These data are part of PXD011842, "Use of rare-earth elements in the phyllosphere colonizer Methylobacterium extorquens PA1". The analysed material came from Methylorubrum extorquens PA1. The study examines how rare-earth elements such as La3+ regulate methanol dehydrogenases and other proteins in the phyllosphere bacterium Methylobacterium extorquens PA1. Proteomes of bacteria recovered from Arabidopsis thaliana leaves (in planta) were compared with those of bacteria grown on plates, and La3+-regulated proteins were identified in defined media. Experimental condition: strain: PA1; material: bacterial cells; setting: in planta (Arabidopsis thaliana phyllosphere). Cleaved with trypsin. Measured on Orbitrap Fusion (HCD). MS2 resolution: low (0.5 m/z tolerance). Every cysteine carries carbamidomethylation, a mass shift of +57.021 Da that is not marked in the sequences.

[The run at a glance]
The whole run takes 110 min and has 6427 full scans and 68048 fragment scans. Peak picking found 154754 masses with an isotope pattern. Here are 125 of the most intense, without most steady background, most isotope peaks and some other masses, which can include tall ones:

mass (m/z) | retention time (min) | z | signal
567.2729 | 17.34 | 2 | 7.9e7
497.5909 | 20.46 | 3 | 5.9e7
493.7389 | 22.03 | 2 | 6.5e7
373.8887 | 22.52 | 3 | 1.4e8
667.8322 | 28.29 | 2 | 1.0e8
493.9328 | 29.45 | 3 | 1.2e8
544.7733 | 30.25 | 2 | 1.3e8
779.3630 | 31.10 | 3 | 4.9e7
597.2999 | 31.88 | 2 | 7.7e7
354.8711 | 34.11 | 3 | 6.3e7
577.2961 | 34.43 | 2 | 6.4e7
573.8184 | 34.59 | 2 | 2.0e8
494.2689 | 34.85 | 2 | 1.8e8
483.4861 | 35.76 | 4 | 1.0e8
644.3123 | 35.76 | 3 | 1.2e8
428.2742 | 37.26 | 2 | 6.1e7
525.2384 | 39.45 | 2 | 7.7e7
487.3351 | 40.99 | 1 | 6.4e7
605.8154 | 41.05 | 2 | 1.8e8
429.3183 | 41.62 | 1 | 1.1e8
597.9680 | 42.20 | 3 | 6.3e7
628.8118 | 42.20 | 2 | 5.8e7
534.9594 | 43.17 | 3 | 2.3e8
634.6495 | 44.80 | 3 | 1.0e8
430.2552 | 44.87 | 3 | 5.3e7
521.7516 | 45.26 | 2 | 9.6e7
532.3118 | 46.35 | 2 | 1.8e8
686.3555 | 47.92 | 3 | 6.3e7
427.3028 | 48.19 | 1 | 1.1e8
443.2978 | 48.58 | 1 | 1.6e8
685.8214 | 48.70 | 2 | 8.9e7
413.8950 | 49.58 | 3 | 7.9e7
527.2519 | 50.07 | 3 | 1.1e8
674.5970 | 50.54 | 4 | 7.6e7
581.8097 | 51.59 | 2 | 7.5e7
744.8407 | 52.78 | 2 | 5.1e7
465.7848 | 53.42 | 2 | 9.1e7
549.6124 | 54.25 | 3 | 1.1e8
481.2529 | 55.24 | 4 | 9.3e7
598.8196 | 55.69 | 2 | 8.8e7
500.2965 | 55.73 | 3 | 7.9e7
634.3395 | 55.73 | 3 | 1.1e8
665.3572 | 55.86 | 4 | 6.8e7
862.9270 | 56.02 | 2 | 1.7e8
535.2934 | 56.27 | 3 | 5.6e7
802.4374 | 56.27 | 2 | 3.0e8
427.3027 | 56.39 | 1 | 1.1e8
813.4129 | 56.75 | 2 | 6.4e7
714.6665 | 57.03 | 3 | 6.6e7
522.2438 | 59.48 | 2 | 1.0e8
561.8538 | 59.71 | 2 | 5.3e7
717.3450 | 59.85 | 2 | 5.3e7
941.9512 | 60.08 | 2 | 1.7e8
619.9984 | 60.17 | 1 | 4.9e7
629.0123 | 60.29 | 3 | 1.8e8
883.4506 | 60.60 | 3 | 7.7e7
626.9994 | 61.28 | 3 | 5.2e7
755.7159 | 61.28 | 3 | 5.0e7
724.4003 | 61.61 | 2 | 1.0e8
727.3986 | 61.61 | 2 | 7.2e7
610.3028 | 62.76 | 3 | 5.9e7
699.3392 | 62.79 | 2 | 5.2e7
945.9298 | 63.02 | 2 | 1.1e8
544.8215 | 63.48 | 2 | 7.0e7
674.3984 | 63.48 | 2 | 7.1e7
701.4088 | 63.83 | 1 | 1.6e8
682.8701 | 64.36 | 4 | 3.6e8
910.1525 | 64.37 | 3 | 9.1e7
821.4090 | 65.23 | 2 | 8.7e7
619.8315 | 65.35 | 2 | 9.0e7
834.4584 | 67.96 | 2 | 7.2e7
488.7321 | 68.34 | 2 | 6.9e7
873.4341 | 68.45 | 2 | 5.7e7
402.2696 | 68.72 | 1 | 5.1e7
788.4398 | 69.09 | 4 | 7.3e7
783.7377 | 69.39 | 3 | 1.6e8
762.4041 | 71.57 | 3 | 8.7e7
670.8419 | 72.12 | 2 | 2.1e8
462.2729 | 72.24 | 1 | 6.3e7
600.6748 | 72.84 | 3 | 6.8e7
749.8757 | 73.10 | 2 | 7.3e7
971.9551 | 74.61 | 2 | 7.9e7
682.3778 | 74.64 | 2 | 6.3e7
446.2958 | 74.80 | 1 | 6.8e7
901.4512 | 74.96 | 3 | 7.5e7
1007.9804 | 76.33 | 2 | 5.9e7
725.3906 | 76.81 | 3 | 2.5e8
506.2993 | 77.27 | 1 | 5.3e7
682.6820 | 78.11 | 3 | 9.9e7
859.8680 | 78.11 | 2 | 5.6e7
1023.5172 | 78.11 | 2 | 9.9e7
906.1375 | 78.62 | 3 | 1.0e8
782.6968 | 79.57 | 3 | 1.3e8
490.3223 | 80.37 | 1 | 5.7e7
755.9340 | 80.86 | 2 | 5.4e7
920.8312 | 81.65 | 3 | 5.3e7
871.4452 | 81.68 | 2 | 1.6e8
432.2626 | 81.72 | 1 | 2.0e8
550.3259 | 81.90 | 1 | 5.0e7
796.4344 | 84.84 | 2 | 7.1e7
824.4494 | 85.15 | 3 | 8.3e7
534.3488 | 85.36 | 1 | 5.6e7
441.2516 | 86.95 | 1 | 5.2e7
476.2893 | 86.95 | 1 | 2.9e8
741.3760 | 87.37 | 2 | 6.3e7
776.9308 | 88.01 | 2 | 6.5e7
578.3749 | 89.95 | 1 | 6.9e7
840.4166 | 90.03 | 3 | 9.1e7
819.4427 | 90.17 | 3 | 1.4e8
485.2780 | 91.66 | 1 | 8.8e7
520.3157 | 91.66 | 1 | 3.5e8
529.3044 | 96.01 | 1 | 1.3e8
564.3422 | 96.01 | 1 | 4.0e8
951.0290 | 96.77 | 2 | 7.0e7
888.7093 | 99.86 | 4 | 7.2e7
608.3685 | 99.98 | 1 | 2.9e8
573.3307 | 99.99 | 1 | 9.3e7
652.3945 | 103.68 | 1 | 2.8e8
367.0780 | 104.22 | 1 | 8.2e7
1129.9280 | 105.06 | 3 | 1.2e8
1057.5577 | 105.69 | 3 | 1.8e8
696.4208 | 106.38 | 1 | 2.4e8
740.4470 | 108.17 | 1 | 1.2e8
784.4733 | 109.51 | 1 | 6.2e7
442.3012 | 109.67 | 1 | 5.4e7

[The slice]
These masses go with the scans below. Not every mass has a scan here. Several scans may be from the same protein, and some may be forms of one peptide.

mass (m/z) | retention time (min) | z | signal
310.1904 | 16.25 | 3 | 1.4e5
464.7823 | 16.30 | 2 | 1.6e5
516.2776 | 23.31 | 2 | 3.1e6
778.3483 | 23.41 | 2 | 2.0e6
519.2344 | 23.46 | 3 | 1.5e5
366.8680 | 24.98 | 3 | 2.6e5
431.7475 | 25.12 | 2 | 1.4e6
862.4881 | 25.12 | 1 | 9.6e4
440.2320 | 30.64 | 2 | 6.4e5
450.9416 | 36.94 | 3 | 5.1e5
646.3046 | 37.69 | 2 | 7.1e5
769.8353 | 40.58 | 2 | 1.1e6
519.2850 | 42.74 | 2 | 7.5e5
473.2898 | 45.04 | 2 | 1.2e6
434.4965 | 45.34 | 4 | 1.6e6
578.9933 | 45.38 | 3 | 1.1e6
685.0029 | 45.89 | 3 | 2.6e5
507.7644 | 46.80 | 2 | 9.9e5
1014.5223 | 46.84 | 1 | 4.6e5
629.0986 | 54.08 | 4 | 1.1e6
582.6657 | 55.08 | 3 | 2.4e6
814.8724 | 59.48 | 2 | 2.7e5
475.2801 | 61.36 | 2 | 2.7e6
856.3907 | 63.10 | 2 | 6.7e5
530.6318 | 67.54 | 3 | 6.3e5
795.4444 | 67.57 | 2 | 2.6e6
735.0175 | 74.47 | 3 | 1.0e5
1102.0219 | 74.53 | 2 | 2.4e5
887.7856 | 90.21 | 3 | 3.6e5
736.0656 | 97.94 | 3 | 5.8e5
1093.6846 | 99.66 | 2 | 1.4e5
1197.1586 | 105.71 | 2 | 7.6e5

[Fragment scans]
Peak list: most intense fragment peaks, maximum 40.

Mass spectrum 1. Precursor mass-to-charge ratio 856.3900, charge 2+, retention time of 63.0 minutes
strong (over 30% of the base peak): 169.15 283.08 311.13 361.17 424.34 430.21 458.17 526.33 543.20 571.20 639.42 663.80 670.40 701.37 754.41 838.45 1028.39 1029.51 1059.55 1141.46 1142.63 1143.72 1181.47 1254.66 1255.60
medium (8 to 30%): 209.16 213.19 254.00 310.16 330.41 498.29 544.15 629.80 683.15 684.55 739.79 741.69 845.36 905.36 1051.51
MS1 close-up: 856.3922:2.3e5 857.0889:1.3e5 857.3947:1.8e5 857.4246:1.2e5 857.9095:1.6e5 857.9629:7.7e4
Candidate: FGGPVILNCDYDGER
Match confidence: 0.90
Protein: Alkene reductase (KEC54_11700, A0A2N9AT55, Methylorubrum extorquens)
Ion assignments: y9+ 1141.46; y8+ 1028.39; y9+ iso1 1142.63; y3+ 361.17; b5+ 458.17; y5+ 639.42; y10+ 1254.66; b6+ or y9++ 571.20; y6+ or y13++ 754.41; b7+ 684.55

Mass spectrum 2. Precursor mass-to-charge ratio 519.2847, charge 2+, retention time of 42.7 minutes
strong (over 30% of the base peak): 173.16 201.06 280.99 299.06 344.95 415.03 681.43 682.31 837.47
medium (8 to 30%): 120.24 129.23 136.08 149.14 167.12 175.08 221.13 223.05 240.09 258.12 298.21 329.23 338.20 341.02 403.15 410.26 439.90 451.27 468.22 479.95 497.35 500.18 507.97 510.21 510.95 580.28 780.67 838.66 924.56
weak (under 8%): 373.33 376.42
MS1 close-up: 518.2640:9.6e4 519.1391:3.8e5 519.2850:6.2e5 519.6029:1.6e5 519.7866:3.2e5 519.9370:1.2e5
Candidate: LSGVTEIYR
Match confidence: 0.99
Protein: Histidinol dehydrogenase (hisD, A0AAX3WNW1, Methylorubrum extorquens)
Ion assignments: y5+ 681.43; y7+ 837.47; a2+ 173.16; b2+ 201.06; y5+ iso1 682.31; b3-H2O+ 240.09; y7+ iso1 838.66; y8+ 924.56; precursor-H2O++ 510.21; y3+ 451.27; y1+ 175.08; y4+ 580.28; y2+ 338.20; a4+ 329.23; immonium Y 136.08; b3+ 258.12

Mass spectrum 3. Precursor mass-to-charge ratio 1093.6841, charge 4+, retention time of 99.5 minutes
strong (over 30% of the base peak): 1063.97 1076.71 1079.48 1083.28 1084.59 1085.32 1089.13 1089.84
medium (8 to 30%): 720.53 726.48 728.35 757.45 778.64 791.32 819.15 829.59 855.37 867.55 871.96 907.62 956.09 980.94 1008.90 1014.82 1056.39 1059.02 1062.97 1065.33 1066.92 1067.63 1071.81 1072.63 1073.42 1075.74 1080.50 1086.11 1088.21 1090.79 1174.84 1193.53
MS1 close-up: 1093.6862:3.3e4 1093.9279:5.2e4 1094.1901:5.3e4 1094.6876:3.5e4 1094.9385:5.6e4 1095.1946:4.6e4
Candidate: no peptide assigned

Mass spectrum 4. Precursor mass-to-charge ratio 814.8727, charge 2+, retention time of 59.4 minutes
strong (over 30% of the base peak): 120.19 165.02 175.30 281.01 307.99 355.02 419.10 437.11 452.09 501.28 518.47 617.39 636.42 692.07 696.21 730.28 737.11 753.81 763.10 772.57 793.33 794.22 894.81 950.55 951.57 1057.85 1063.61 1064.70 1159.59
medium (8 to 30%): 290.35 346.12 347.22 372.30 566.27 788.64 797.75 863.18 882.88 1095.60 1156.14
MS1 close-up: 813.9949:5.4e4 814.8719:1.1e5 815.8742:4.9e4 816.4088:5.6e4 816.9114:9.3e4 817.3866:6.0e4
Candidate: FCEELGADAAINYR
Match confidence: 0.99
Protein: NAD(P)H-quinone oxidoreductase (BK022_06115, A0A1S1P2Y5, Methylorubrum extorquens)
Ion assignments: y9+ 950.55; b3-H2O+ 419.10; y5+ 636.42; b3+ 437.11; b2+ 307.99; b11-H2O+ 1159.59; y3+ 452.09; y1+ 175.30; y10+ 1063.61; b4+ 566.27; b2-H2O+ 290.35

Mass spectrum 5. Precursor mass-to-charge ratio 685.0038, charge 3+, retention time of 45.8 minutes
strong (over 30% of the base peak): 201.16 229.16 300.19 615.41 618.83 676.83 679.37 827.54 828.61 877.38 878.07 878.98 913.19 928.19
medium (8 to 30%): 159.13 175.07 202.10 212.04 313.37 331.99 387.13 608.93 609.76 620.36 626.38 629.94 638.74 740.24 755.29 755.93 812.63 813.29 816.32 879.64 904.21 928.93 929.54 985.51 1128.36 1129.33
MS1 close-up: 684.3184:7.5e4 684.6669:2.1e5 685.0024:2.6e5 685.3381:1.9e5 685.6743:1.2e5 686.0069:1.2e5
Candidate: none found

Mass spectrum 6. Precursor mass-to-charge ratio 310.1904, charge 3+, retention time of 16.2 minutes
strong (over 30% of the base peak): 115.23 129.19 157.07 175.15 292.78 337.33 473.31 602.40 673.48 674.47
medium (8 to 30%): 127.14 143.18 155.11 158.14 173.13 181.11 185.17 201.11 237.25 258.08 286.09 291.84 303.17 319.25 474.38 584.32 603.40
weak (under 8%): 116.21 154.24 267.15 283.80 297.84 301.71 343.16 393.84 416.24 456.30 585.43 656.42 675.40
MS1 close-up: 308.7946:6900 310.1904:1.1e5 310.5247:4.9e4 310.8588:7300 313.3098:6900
Candidate: AAIAEGLKR
Match confidence: 0.99
Protein: NAD(P)H-quinone oxidoreductase (BK022_06115, A0A1S1P2Y5, Methylorubrum extorquens)
Ion assignments: y1-H2O+ 157.07; y4+ 473.31; y6+ 673.48; a2+ 115.23; y1+ 175.15; y5+ 602.40; y6+ iso1 674.47; y6++ 337.33; b2+ 143.18; y4+ iso1 474.38; y4++ 237.25; y5+ iso1 603.40; y2+ 303.17; b4-H2O++ 155.11; y5++ 301.71; b5+ 456.30; y6-NH3+ 656.42; y7++ 393.84; y3+ 416.24

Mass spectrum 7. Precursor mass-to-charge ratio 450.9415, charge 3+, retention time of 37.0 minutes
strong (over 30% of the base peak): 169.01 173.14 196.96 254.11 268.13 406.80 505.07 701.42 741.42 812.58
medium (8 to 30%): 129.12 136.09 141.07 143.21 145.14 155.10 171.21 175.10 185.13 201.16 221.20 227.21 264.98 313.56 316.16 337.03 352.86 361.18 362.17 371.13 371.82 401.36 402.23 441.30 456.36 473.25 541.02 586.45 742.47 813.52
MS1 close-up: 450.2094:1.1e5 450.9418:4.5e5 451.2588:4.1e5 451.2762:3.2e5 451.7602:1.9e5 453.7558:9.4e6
Candidate: ATVAPVAPVIKER
Match confidence: 0.99
Protein: Alkene reductase (KEC54_11700, A0A2N9AT55, Methylorubrum extorquens)
Ion assignments: b2+ 173.14; y6+ 741.42; y9++ 505.07; y7+ 812.58; y7++ 406.80; b3-H2O+ 254.11; y9+++ 337.03; y6+ iso1 742.47; y1+ 175.10; y7+ iso1 813.52; a2+ 145.14; b2-H2O+ 155.10; y6++ 371.13; y8++ 456.36

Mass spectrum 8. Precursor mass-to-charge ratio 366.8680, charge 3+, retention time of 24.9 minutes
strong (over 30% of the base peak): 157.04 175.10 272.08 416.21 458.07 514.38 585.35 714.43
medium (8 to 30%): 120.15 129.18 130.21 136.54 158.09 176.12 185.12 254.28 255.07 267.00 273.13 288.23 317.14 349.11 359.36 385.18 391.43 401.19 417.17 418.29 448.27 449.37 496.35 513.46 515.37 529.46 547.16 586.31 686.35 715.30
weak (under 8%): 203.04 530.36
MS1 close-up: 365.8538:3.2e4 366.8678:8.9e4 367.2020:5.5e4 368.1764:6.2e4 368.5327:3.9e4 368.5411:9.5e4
Candidate: ALREDEIPR
Match confidence: 0.99
Protein: Alkene reductase (KEC54_11700, A0A2N9AT55, Methylorubrum extorquens)
Ion assignments: y2+ 272.08; y1+ 175.10; a2+ or y1-H2O+ 157.04; y4+ or y8++ 514.38; y7++ 458.07; b5+ 585.35; b6+ 714.43; y2-NH3+ 255.07; b5+ iso1 586.31; y3+ 385.18; b2+ 185.12; y2++ 136.54; b6+ iso1 715.30

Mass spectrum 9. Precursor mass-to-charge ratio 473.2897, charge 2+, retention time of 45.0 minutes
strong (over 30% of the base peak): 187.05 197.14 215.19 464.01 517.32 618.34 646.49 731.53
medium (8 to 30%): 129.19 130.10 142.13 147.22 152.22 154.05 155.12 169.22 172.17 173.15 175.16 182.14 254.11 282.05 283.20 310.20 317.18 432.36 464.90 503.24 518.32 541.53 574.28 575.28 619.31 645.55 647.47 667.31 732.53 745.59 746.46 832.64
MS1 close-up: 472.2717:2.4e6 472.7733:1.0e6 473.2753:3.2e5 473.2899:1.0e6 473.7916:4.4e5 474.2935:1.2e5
Candidate: LTITGATLR
Match confidence: 0.90
Protein: NAD(P)H-quinone oxidoreductase (BK022_06115, A0A1S1P2Y5, Methylorubrum extorquens)
Ion assignments: y6+ 618.34; precursor-H2O++ 464.01; y7+ 731.53; y5+ 517.32; a2+ 187.05; b2+ 215.19; b2-H2O+ 197.14; y1+ 175.16; b3-H2O+ 310.20; y8+ 832.64; y6+ iso1 619.31; y7+ iso1 732.53; y5+ iso1 518.32

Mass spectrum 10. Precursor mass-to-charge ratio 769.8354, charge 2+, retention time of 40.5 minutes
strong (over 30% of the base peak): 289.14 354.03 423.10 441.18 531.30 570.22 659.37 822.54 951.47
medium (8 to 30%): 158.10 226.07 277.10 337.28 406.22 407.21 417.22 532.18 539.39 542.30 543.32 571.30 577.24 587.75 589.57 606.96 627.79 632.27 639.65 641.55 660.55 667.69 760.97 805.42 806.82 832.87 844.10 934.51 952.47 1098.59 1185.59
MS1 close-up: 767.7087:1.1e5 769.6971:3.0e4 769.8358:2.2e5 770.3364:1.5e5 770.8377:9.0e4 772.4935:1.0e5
Candidate: [Gln->pyro-Glu]-QNQSFEYQNQNR
Match confidence: 0.99
Protein: Uncharacterized protein (TK0001_6202, A0A2N9AZL9, Methylorubrum extorquens)
Ion assignments: b4-H2O+ 423.10; y7+ 951.47; y6+ 822.54; b3+ 354.03; y5+ 659.37; y4+ 531.30; b4+ 441.18; b5-H2O+ 570.22; y2+ 289.14; b2+ 226.07; y8+ 1098.59; b3-NH3+ 337.28; y6-NH3+ 805.42; precursor-H2O++ 760.97; y3+ 417.22; y9+ 1185.59; y4+ iso1 532.18; y7-NH3+ 934.51; y7+ iso1 952.47; y1-NH3+ 158.10; y5+ iso1 660.55

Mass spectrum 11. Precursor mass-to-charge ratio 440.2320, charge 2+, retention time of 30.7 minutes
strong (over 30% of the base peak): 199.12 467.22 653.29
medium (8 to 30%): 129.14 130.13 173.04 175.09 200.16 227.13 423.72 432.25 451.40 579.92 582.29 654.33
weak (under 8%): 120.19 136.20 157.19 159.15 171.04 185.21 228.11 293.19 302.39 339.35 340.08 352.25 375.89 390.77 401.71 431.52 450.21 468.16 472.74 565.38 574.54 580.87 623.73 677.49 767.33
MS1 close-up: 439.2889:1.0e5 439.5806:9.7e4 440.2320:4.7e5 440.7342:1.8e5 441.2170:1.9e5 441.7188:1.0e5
Candidate: LIADYER
Match confidence: 0.99
Protein: Alkene reductase (KEC54_11700, A0A2N9AT55, Methylorubrum extorquens)
Ion assignments: y5+ 653.29; a2+ 199.12; y3+ 467.22; y5+ iso1 654.33; y1+ 175.09; b2+ 227.13; y4+ 582.29; immonium Y 136.20; y1-H2O+ 157.19; y3+ iso1 468.16; y3-NH3+ 450.21

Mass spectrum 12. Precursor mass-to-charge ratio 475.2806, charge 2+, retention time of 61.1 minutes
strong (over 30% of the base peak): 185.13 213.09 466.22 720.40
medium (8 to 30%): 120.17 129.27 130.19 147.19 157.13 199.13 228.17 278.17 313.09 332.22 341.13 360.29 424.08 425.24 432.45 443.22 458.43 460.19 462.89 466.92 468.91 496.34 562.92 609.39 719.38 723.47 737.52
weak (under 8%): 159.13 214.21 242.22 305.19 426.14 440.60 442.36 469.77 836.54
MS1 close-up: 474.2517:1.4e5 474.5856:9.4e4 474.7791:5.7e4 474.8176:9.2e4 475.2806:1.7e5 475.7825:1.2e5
Candidate: LVQIAFMK
Match confidence: 0.99
Protein: NAD(P)H-quinone oxidoreductase (BK022_06115, A0A1S1P2Y5, Methylorubrum extorquens)
Ion assignments: a2+ 185.13; b2+ 213.09; precursor-H2O++ 466.22; y6-NH3+ 720.40; y6+ 737.52; y4+ 496.34; y3+ 425.24; y5+ 609.39; y1+ 147.19; immonium F 120.17; y2+ 278.17; b3+ 341.13; y6-H2O+ 719.38; y5++ 305.19; y7+ 836.54; y3+ iso1 426.14

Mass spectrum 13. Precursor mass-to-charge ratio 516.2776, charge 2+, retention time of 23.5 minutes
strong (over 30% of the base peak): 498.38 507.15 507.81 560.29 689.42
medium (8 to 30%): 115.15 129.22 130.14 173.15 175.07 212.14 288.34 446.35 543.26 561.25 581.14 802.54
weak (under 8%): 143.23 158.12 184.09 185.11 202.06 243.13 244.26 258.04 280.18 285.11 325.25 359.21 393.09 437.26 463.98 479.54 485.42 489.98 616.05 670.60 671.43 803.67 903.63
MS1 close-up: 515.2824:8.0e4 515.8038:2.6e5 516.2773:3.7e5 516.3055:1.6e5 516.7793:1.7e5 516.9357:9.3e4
Candidate: QTLENSAIR
Match confidence: 0.99
Protein: Uncharacterized protein (TK0001_6202, A0A2N9AZL9, Methylorubrum extorquens)
Ion assignments: precursor-H2O++ 507.15; y5+ 560.29; y6+ 689.42; y7+ 802.54; y1+ 175.07; y4+ 446.35; y5-NH3+ 543.26; b2-H2O+ 212.14; y5+ iso1 561.25; y2+ 288.34; y1-NH3+ 158.12; y6-H2O+ 671.43; b3-H2O+ 325.25; y3+ 359.21; y8+ 903.63; a2+ 202.06; y7+ iso1 803.67

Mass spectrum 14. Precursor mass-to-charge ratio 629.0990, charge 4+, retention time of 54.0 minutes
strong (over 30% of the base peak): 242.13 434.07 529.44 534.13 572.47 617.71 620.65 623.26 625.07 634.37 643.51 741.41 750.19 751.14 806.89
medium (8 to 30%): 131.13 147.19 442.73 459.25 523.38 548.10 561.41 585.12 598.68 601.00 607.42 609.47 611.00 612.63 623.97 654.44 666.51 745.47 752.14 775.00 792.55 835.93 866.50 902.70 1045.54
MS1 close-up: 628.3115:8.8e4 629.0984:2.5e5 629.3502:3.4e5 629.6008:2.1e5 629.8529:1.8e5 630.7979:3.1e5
Candidate: LQKGETFLVHGGSSGIGTTAIQIAK
Match confidence: 0.90
Protein: NAD(P)H-quinone oxidoreductase (BK022_06115, A0A1S1P2Y5, Methylorubrum extorquens)
Ion assignments: b15++ 750.19; b2+ 242.13; y5+ 572.47; b16++ 806.89; b12++ 634.37; y6+ 643.51; y13++ 623.97; y1+ 147.19; y4+ or b8++ 459.25; y9+ 902.70

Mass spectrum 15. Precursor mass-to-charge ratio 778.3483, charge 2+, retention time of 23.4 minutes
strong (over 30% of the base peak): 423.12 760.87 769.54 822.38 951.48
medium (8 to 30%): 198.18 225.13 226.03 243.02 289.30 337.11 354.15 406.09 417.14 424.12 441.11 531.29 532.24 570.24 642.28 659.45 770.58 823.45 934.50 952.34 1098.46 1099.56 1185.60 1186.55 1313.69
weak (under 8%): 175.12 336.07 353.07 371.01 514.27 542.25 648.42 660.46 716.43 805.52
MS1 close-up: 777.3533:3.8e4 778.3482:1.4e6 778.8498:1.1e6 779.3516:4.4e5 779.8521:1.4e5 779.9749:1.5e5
Against scan 10, this peptide measures about 17.03 Da heavier. Shared peaks include that scan's y2+, y3+, y4+, y5+, y6+, y7+, y8+ and y9+. Moved by the same mass: that scan's b2+ to 243.02, b3+ to 371.01.
Candidate: QNQSFEYQNQNR
Match confidence: 0.99
Protein: Uncharacterized protein (TK0001_6202, A0A2N9AZL9, Methylorubrum extorquens)
Ion assignments: precursor-H2O++ 769.54; y6+ 822.38; y7+ 951.48; y4+ 531.29; y5+ 659.45; y8+ 1098.46; y9+ 1185.60; b2-NH3+ 226.03; b3-NH3+ 354.15; b4-NH3+ 441.11; b2-H2O+ 225.13; b2+ 243.02; y7+ iso1 952.34; y2+ 289.30; y10+ 1313.69; y6+ iso1 823.45; y9+ iso1 1186.55; y8+ iso1 1099.56; y7-NH3+ 934.50; y5-NH3+ 642.28; y4+ iso1 532.24; y3+ 417.14; b3+ 371.01; b6-H2O+ 716.43; y1+ 175.12; y10-H2O++ 648.42; y5+ iso1 660.46; y4-NH3+ 514.27; y6-NH3+ 805.52; b3-H2O+ 353.07

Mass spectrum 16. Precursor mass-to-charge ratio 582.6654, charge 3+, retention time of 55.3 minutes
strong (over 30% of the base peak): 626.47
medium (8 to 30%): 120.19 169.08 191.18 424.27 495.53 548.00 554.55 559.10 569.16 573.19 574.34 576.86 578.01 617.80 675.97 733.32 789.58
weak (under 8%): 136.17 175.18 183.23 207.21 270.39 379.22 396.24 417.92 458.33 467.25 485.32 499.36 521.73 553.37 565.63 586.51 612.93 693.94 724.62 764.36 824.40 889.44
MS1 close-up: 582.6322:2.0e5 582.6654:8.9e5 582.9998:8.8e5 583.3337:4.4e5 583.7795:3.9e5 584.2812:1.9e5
Candidate: APLNVPPPAGPSFGIRR
Match confidence: 0.90
Protein: Uncharacterized protein (TK0001_6202, A0A2N9AZL9, Methylorubrum extorquens)
Ion assignments: y12++ 626.47; y11++ 578.01; y14++ 733.32; y15++ 789.58; immonium F 120.19; b5+ 495.53; y13++ 675.97; b6-H2O+ 574.34; precursor-H2O+++ 576.86; b2+ 169.08; y16+++ 559.10; y1+ 175.18; b4+ 396.24; b4-NH3+ 379.22; y8+ 889.44

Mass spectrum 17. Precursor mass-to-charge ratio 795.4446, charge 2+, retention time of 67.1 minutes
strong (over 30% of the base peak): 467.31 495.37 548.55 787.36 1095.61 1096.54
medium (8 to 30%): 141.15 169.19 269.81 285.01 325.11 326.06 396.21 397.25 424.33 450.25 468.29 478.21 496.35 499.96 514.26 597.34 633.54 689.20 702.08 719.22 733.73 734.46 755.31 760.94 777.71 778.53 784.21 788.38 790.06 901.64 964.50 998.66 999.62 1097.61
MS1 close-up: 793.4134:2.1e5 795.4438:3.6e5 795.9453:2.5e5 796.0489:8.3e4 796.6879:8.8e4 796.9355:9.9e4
Relative to scan 16, this peptide measures about 156.10 Da lighter. The peaks in common include scan 16's b2+, b4+ and b5+. Shifted by that mass, divided by the ion's charge: scan 16's y11++ to 499.96 (y10++ here), y12++ to 548.55 (y11++ here).
Candidate: APLNVPPPAGPSFGIR
Match confidence: 0.90
Protein: Uncharacterized protein (TK0001_6202, A0A2N9AZL9, Methylorubrum extorquens)
Ion assignments: y11+ 1095.61; b5+ 495.37; y11++ 548.55; precursor-NH3++ 787.36; a5+ 467.31; b4+ 396.21; y9+ 901.64; a2+ 141.15; b5+ iso1 496.35; b5-NH3+ 478.21; y10++ 499.96; b2+ 169.19; y10+ 998.66

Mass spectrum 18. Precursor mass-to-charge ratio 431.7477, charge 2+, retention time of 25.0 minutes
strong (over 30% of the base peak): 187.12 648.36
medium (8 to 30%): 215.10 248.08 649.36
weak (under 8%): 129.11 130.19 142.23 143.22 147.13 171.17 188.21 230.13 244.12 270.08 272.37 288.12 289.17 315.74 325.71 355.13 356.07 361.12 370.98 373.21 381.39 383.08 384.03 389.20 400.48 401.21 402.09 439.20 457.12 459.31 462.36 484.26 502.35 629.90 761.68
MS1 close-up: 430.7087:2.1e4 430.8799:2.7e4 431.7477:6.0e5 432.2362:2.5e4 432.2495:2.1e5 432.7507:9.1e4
Candidate: TIGETLTK
Match confidence: 0.99
Protein: AraC family transcriptional regulator (BK022_01845, A0A1S1PA48, Methylorubrum extorquens)
Ion assignments: a2+ 187.12; y6+ 648.36; b2+ 215.10; y6+ iso1 649.36; y2+ 248.08; y4+ 462.36; y1-H2O+ 129.11; y3+ 361.12; b4+ 401.21; b4-H2O+ 383.08; y2-H2O+ 230.13; b5-H2O+ 484.26; y7++ 381.39; b5+ 502.35

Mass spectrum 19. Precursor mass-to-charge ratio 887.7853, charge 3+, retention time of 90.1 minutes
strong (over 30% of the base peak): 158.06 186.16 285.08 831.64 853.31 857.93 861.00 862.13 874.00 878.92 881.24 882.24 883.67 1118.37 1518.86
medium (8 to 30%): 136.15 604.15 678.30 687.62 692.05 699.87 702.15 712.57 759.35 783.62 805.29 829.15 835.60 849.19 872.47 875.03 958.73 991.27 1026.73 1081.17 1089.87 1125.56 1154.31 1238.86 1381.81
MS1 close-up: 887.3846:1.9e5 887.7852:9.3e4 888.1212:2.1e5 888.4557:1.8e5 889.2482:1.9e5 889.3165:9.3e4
Candidate: NAVAAGFDGVQIHAANGYLLDEFIR
Match confidence: 0.90
Protein: Alkene reductase (KEC54_11700, A0A2N9AT55, Methylorubrum extorquens)
Ion assignments: precursor-H2O+++ 882.24; b3+ 285.08; b18++ 878.92; y20++ 1118.37; y13+ 1518.86; b2+ 186.16; a2+ 158.06; y9+ 1125.56; y17++ 958.73; y23++ 1238.86; y19++ 1089.87; immonium Y 136.15; y12+ 1381.81

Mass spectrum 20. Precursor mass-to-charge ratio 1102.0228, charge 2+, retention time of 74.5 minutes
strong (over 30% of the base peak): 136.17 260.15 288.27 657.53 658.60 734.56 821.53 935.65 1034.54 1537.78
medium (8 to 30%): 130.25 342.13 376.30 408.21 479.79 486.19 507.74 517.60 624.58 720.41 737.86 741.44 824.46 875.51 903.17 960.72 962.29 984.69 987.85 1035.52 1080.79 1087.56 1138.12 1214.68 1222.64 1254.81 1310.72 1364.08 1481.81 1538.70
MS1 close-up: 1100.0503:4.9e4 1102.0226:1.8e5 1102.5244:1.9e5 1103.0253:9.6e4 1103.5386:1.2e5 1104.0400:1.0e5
Candidate: TWYSQGPEGYVDYPALTQK
Match confidence: 0.90
Protein: Alkene reductase (KEC54_11700, A0A2N9AT55, Methylorubrum extorquens)
Ion assignments: b2+ 288.27; y6+ 657.53; y9+ 1034.54; a2+ 260.15; immonium Y 136.17; y8+ 935.65; y14+ 1537.78; y11+ 1254.81; y3+ 376.30; y9+ iso1 1035.52; y14+ iso1 1538.70; y1-NH3+ 130.25

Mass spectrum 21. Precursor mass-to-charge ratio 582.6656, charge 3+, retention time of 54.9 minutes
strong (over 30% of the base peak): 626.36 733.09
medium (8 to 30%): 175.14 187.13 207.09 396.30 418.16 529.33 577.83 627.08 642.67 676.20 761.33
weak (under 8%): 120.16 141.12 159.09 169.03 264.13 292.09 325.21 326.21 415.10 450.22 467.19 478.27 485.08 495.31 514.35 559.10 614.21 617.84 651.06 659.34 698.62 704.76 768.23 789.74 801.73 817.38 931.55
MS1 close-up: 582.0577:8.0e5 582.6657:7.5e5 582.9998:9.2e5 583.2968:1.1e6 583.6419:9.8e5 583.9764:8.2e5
Same precursor as scan 16 and at about the same time. The peaks in common include scan 16's b4+, b5+, y1+, y11++, y12++, y13++, y14++ and y15++.
Candidate: APLNVPPPAGPSFGIRR
Match confidence: 0.90
Protein: Uncharacterized protein (TK0001_6202, A0A2N9AZL9, Methylorubrum extorquens)
Ion assignments: y12++ 626.36; y14++ 733.09; y11++ 577.83; y10++ 529.33; y12+++ 418.16; y1+ 175.14; b4+ 396.30; y13++ 676.20; y15++ 789.74; b5+ 495.31; a2+ 141.12; b2+ 169.03; b5-NH3+ 478.27; b3-H2O+ 264.13; immonium F 120.16

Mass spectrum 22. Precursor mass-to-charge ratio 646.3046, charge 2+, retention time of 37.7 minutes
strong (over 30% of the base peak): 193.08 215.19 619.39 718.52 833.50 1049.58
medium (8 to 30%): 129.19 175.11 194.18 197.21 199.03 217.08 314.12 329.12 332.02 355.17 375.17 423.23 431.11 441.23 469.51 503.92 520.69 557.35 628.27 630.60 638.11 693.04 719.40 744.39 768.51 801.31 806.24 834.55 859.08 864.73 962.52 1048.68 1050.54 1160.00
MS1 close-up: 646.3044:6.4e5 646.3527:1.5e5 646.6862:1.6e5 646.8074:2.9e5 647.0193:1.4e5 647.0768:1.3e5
Candidate: EISEDVDETVR
Match confidence: 0.99
Protein: Histidinol dehydrogenase (hisD, A0AAX3WNW1, Methylorubrum extorquens)
Ion assignments: a2+ 215.19; y7+ 833.50; y9+ 1049.58; y5+ 619.39; y6+ 718.52; y9+ iso1 1050.54; y8+ 962.52; y3+ 375.17; y7+ iso1 834.55; y6+ iso1 719.40; y1+ 175.11; b4-H2O+ 441.23

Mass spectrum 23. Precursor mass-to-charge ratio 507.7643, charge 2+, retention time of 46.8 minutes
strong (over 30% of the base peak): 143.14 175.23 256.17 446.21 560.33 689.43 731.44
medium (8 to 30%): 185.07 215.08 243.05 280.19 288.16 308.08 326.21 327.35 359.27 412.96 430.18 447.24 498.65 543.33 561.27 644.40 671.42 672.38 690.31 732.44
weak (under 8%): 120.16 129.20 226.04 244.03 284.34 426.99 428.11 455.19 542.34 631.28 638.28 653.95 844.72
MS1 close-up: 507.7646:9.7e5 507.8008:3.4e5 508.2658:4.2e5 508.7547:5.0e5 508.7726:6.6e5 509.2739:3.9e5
Compared with scan 13, the neutral mass is about 17.03 Da lighter. Recurring here: scan 13's y1+, y2+, y3+, y4+, y5+ and y6+.
Candidate: [Gln->pyro-Glu]-QTLENSAIR
Match confidence: 0.99
Protein: Uncharacterized protein (TK0001_6202, A0A2N9AZL9, Methylorubrum extorquens)
Ion assignments: y5+ 560.33; y6+ 689.43; y1+ 175.23; y4+ 446.21; y3+ 359.27; y2+ 288.16; y5-NH3+ 543.33; y6-H2O+ 671.42; b3-H2O+ 308.08; y5+ iso1 561.27; b3+ 326.21; precursor-H2O++ 498.65; y4+ iso1 447.24; y6+ iso1 690.31; a2+ 185.07; y5-H2O+ 542.34; b6-H2O+ 638.28; b4+ 455.19

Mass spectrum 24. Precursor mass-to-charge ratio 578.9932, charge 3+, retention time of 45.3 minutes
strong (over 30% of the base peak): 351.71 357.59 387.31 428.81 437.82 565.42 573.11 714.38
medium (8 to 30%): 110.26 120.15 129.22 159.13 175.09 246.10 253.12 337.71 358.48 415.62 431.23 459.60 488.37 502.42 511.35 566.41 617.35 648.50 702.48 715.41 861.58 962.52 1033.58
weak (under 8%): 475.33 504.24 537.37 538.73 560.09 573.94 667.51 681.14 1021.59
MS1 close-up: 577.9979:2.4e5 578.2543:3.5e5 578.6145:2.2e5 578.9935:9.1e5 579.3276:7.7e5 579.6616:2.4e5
Candidate: IRPVVHATFPLEEAR
Match confidence: 0.99
Protein: NAD(P)H-quinone oxidoreductase (BK022_06115, A0A1S1P2Y5, Methylorubrum extorquens)
Ion assignments: b6++ 351.71; y6+ 714.38; b8-H2O++ 428.81; b8++ 437.82; precursor-H2O+++ 573.11; y6++ 357.59; b7++ 387.31; b5+ 565.42; y8+ 962.52; y6+ iso1 715.41; b9-H2O++ 502.42; y7+ 861.58; b9++ 511.35; y2+ 246.10; y5+ 617.35; y9+ 1033.58; immonium H 110.26; b6+ 702.48; b5+ iso1 566.41; y7++ 431.23; immonium F 120.15; y1+ 175.09; b12++ 681.14; a5+ 537.37; y4+ 504.24; b9+ 1021.59; b10++ 560.09

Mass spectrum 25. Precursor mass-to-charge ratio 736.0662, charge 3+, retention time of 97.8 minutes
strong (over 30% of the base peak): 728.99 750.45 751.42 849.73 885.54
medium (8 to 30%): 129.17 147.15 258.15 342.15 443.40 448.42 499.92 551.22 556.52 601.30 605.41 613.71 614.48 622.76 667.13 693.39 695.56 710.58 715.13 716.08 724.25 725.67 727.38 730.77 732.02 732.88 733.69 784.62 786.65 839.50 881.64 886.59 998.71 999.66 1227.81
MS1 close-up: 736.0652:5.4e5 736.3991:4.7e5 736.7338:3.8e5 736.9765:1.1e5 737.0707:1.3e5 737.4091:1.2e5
Candidate: LTDGKGVDVILDMVGAAYLQK
Match confidence: 0.99
Protein: NAD(P)H-quinone oxidoreductase (BK022_06115, A0A1S1P2Y5, Methylorubrum extorquens)
Ion assignments: y7+ 750.45; b9+ 885.54; y8+ 849.73; b14++ 728.99; b12++ 613.71; b10++ 499.92; b9+ iso1 886.59; y4+ 551.22; b10+ 998.71; y6+ 693.39; b11++ 556.52; b5++ or y2-NH3+ 258.15; y1-H2O+ 129.17; y1+ 147.15; b8+ 786.65; b9++ 443.40

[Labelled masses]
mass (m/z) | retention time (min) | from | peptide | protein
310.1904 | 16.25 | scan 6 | AAIAEGLKR | NAD(P)H-quinone oxidoreductase (A0A1S1P2Y5)
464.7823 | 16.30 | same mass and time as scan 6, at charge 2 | AAIAEGLKR | NAD(P)H-quinone oxidoreductase (A0A1S1P2Y5)
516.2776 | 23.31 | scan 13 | QTLENSAIR | Uncharacterized protein (A0A2N9AZL9)
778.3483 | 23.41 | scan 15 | QNQSFEYQNQNR | Uncharacterized protein (A0A2N9AZL9)
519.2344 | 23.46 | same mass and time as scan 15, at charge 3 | QNQSFEYQNQNR | Uncharacterized protein (A0A2N9AZL9)
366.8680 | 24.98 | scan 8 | ALREDEIPR | Alkene reductase (A0A2N9AT55)
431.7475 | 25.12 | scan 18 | TIGETLTK | AraC family transcriptional regulator (A0A1S1PA48)
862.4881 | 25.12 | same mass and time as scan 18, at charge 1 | TIGETLTK | AraC family transcriptional regulator (A0A1S1PA48)
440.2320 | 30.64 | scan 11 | LIADYER | Alkene reductase (A0A2N9AT55)
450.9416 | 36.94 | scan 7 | ATVAPVAPVIKER | Alkene reductase (A0A2N9AT55)
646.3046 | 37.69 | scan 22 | EISEDVDETVR | hisD
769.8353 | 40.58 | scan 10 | [Gln->pyro-Glu]-QNQSFEYQNQNR | Uncharacterized protein (A0A2N9AZL9)
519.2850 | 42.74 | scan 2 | LSGVTEIYR | hisD
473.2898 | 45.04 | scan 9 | LTITGATLR | NAD(P)H-quinone oxidoreductase (A0A1S1P2Y5)
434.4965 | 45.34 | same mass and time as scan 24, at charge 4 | IRPVVHATFPLEEAR | NAD(P)H-quinone oxidoreductase (A0A1S1P2Y5)
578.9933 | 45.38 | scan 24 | IRPVVHATFPLEEAR | NAD(P)H-quinone oxidoreductase (A0A1S1P2Y5)
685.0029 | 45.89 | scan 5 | unknown | -
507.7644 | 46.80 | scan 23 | [Gln->pyro-Glu]-QTLENSAIR | Uncharacterized protein (A0A2N9AZL9)
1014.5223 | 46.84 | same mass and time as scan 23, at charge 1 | [Gln->pyro-Glu]-QTLENSAIR | Uncharacterized protein (A0A2N9AZL9)
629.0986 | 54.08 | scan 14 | LQKGETFLVHGGSSGIGTTAIQIAK | NAD(P)H-quinone oxidoreductase (A0A1S1P2Y5)
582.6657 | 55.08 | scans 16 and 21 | APLNVPPPAGPSFGIRR | Uncharacterized protein (A0A2N9AZL9)
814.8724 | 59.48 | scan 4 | FCEELGADAAINYR | NAD(P)H-quinone oxidoreductase (A0A1S1P2Y5)
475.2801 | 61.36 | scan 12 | LVQIAFMK | NAD(P)H-quinone oxidoreductase (A0A1S1P2Y5)
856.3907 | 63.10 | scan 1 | FGGPVILNCDYDGER | Alkene reductase (A0A2N9AT55)
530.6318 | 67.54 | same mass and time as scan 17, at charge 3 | APLNVPPPAGPSFGIR | Uncharacterized protein (A0A2N9AZL9)
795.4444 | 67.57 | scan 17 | APLNVPPPAGPSFGIR | Uncharacterized protein (A0A2N9AZL9)
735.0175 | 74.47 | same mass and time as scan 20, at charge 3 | TWYSQGPEGYVDYPALTQK | Alkene reductase (A0A2N9AT55)
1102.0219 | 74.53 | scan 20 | TWYSQGPEGYVDYPALTQK | Alkene reductase (A0A2N9AT55)
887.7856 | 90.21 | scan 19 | NAVAAGFDGVQIHAANGYLLDEFIR | Alkene reductase (A0A2N9AT55)
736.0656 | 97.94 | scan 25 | LTDGKGVDVILDMVGAAYLQK | NAD(P)H-quinone oxidoreductase (A0A1S1P2Y5)
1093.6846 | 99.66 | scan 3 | unknown | -
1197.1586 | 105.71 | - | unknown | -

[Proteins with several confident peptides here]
- Scans 1, 7, 8, 11, 19 and 20: 6 peptides of Alkene reductase (KEC54_11700, A0A2N9AT55, Methylorubrum extorquens). These scans cover residues 142-157, 161-185, 273-300 and 342-360 of its 362 residues.
- Scans 2 and 22: 2 peptides of Histidinol dehydrogenase (hisD, A0AAX3WNW1, Methylorubrum extorquens). These scans cover residues 24-34 and 179-187 of its 431 residues.
- Scans 4, 6, 9, 12, 14, 24 and 25: 7 peptides of NAD(P)H-quinone oxidoreductase (BK022_06115, A0A1S1P2Y5, Methylorubrum extorquens). These scans cover residues 145-169, 187-200, 211-231, 242-249, 266-274, 282-290 and 301-315 of its 336 residues.
- Scans 10, 13, 15, 16, 17, 21 and 23: 4 peptides of Uncharacterized protein (TK0001_6202, A0A2N9AZL9, Methylorubrum extorquens). These scans cover residues 41-52, 58-66 and 72-88 of its 88 residues.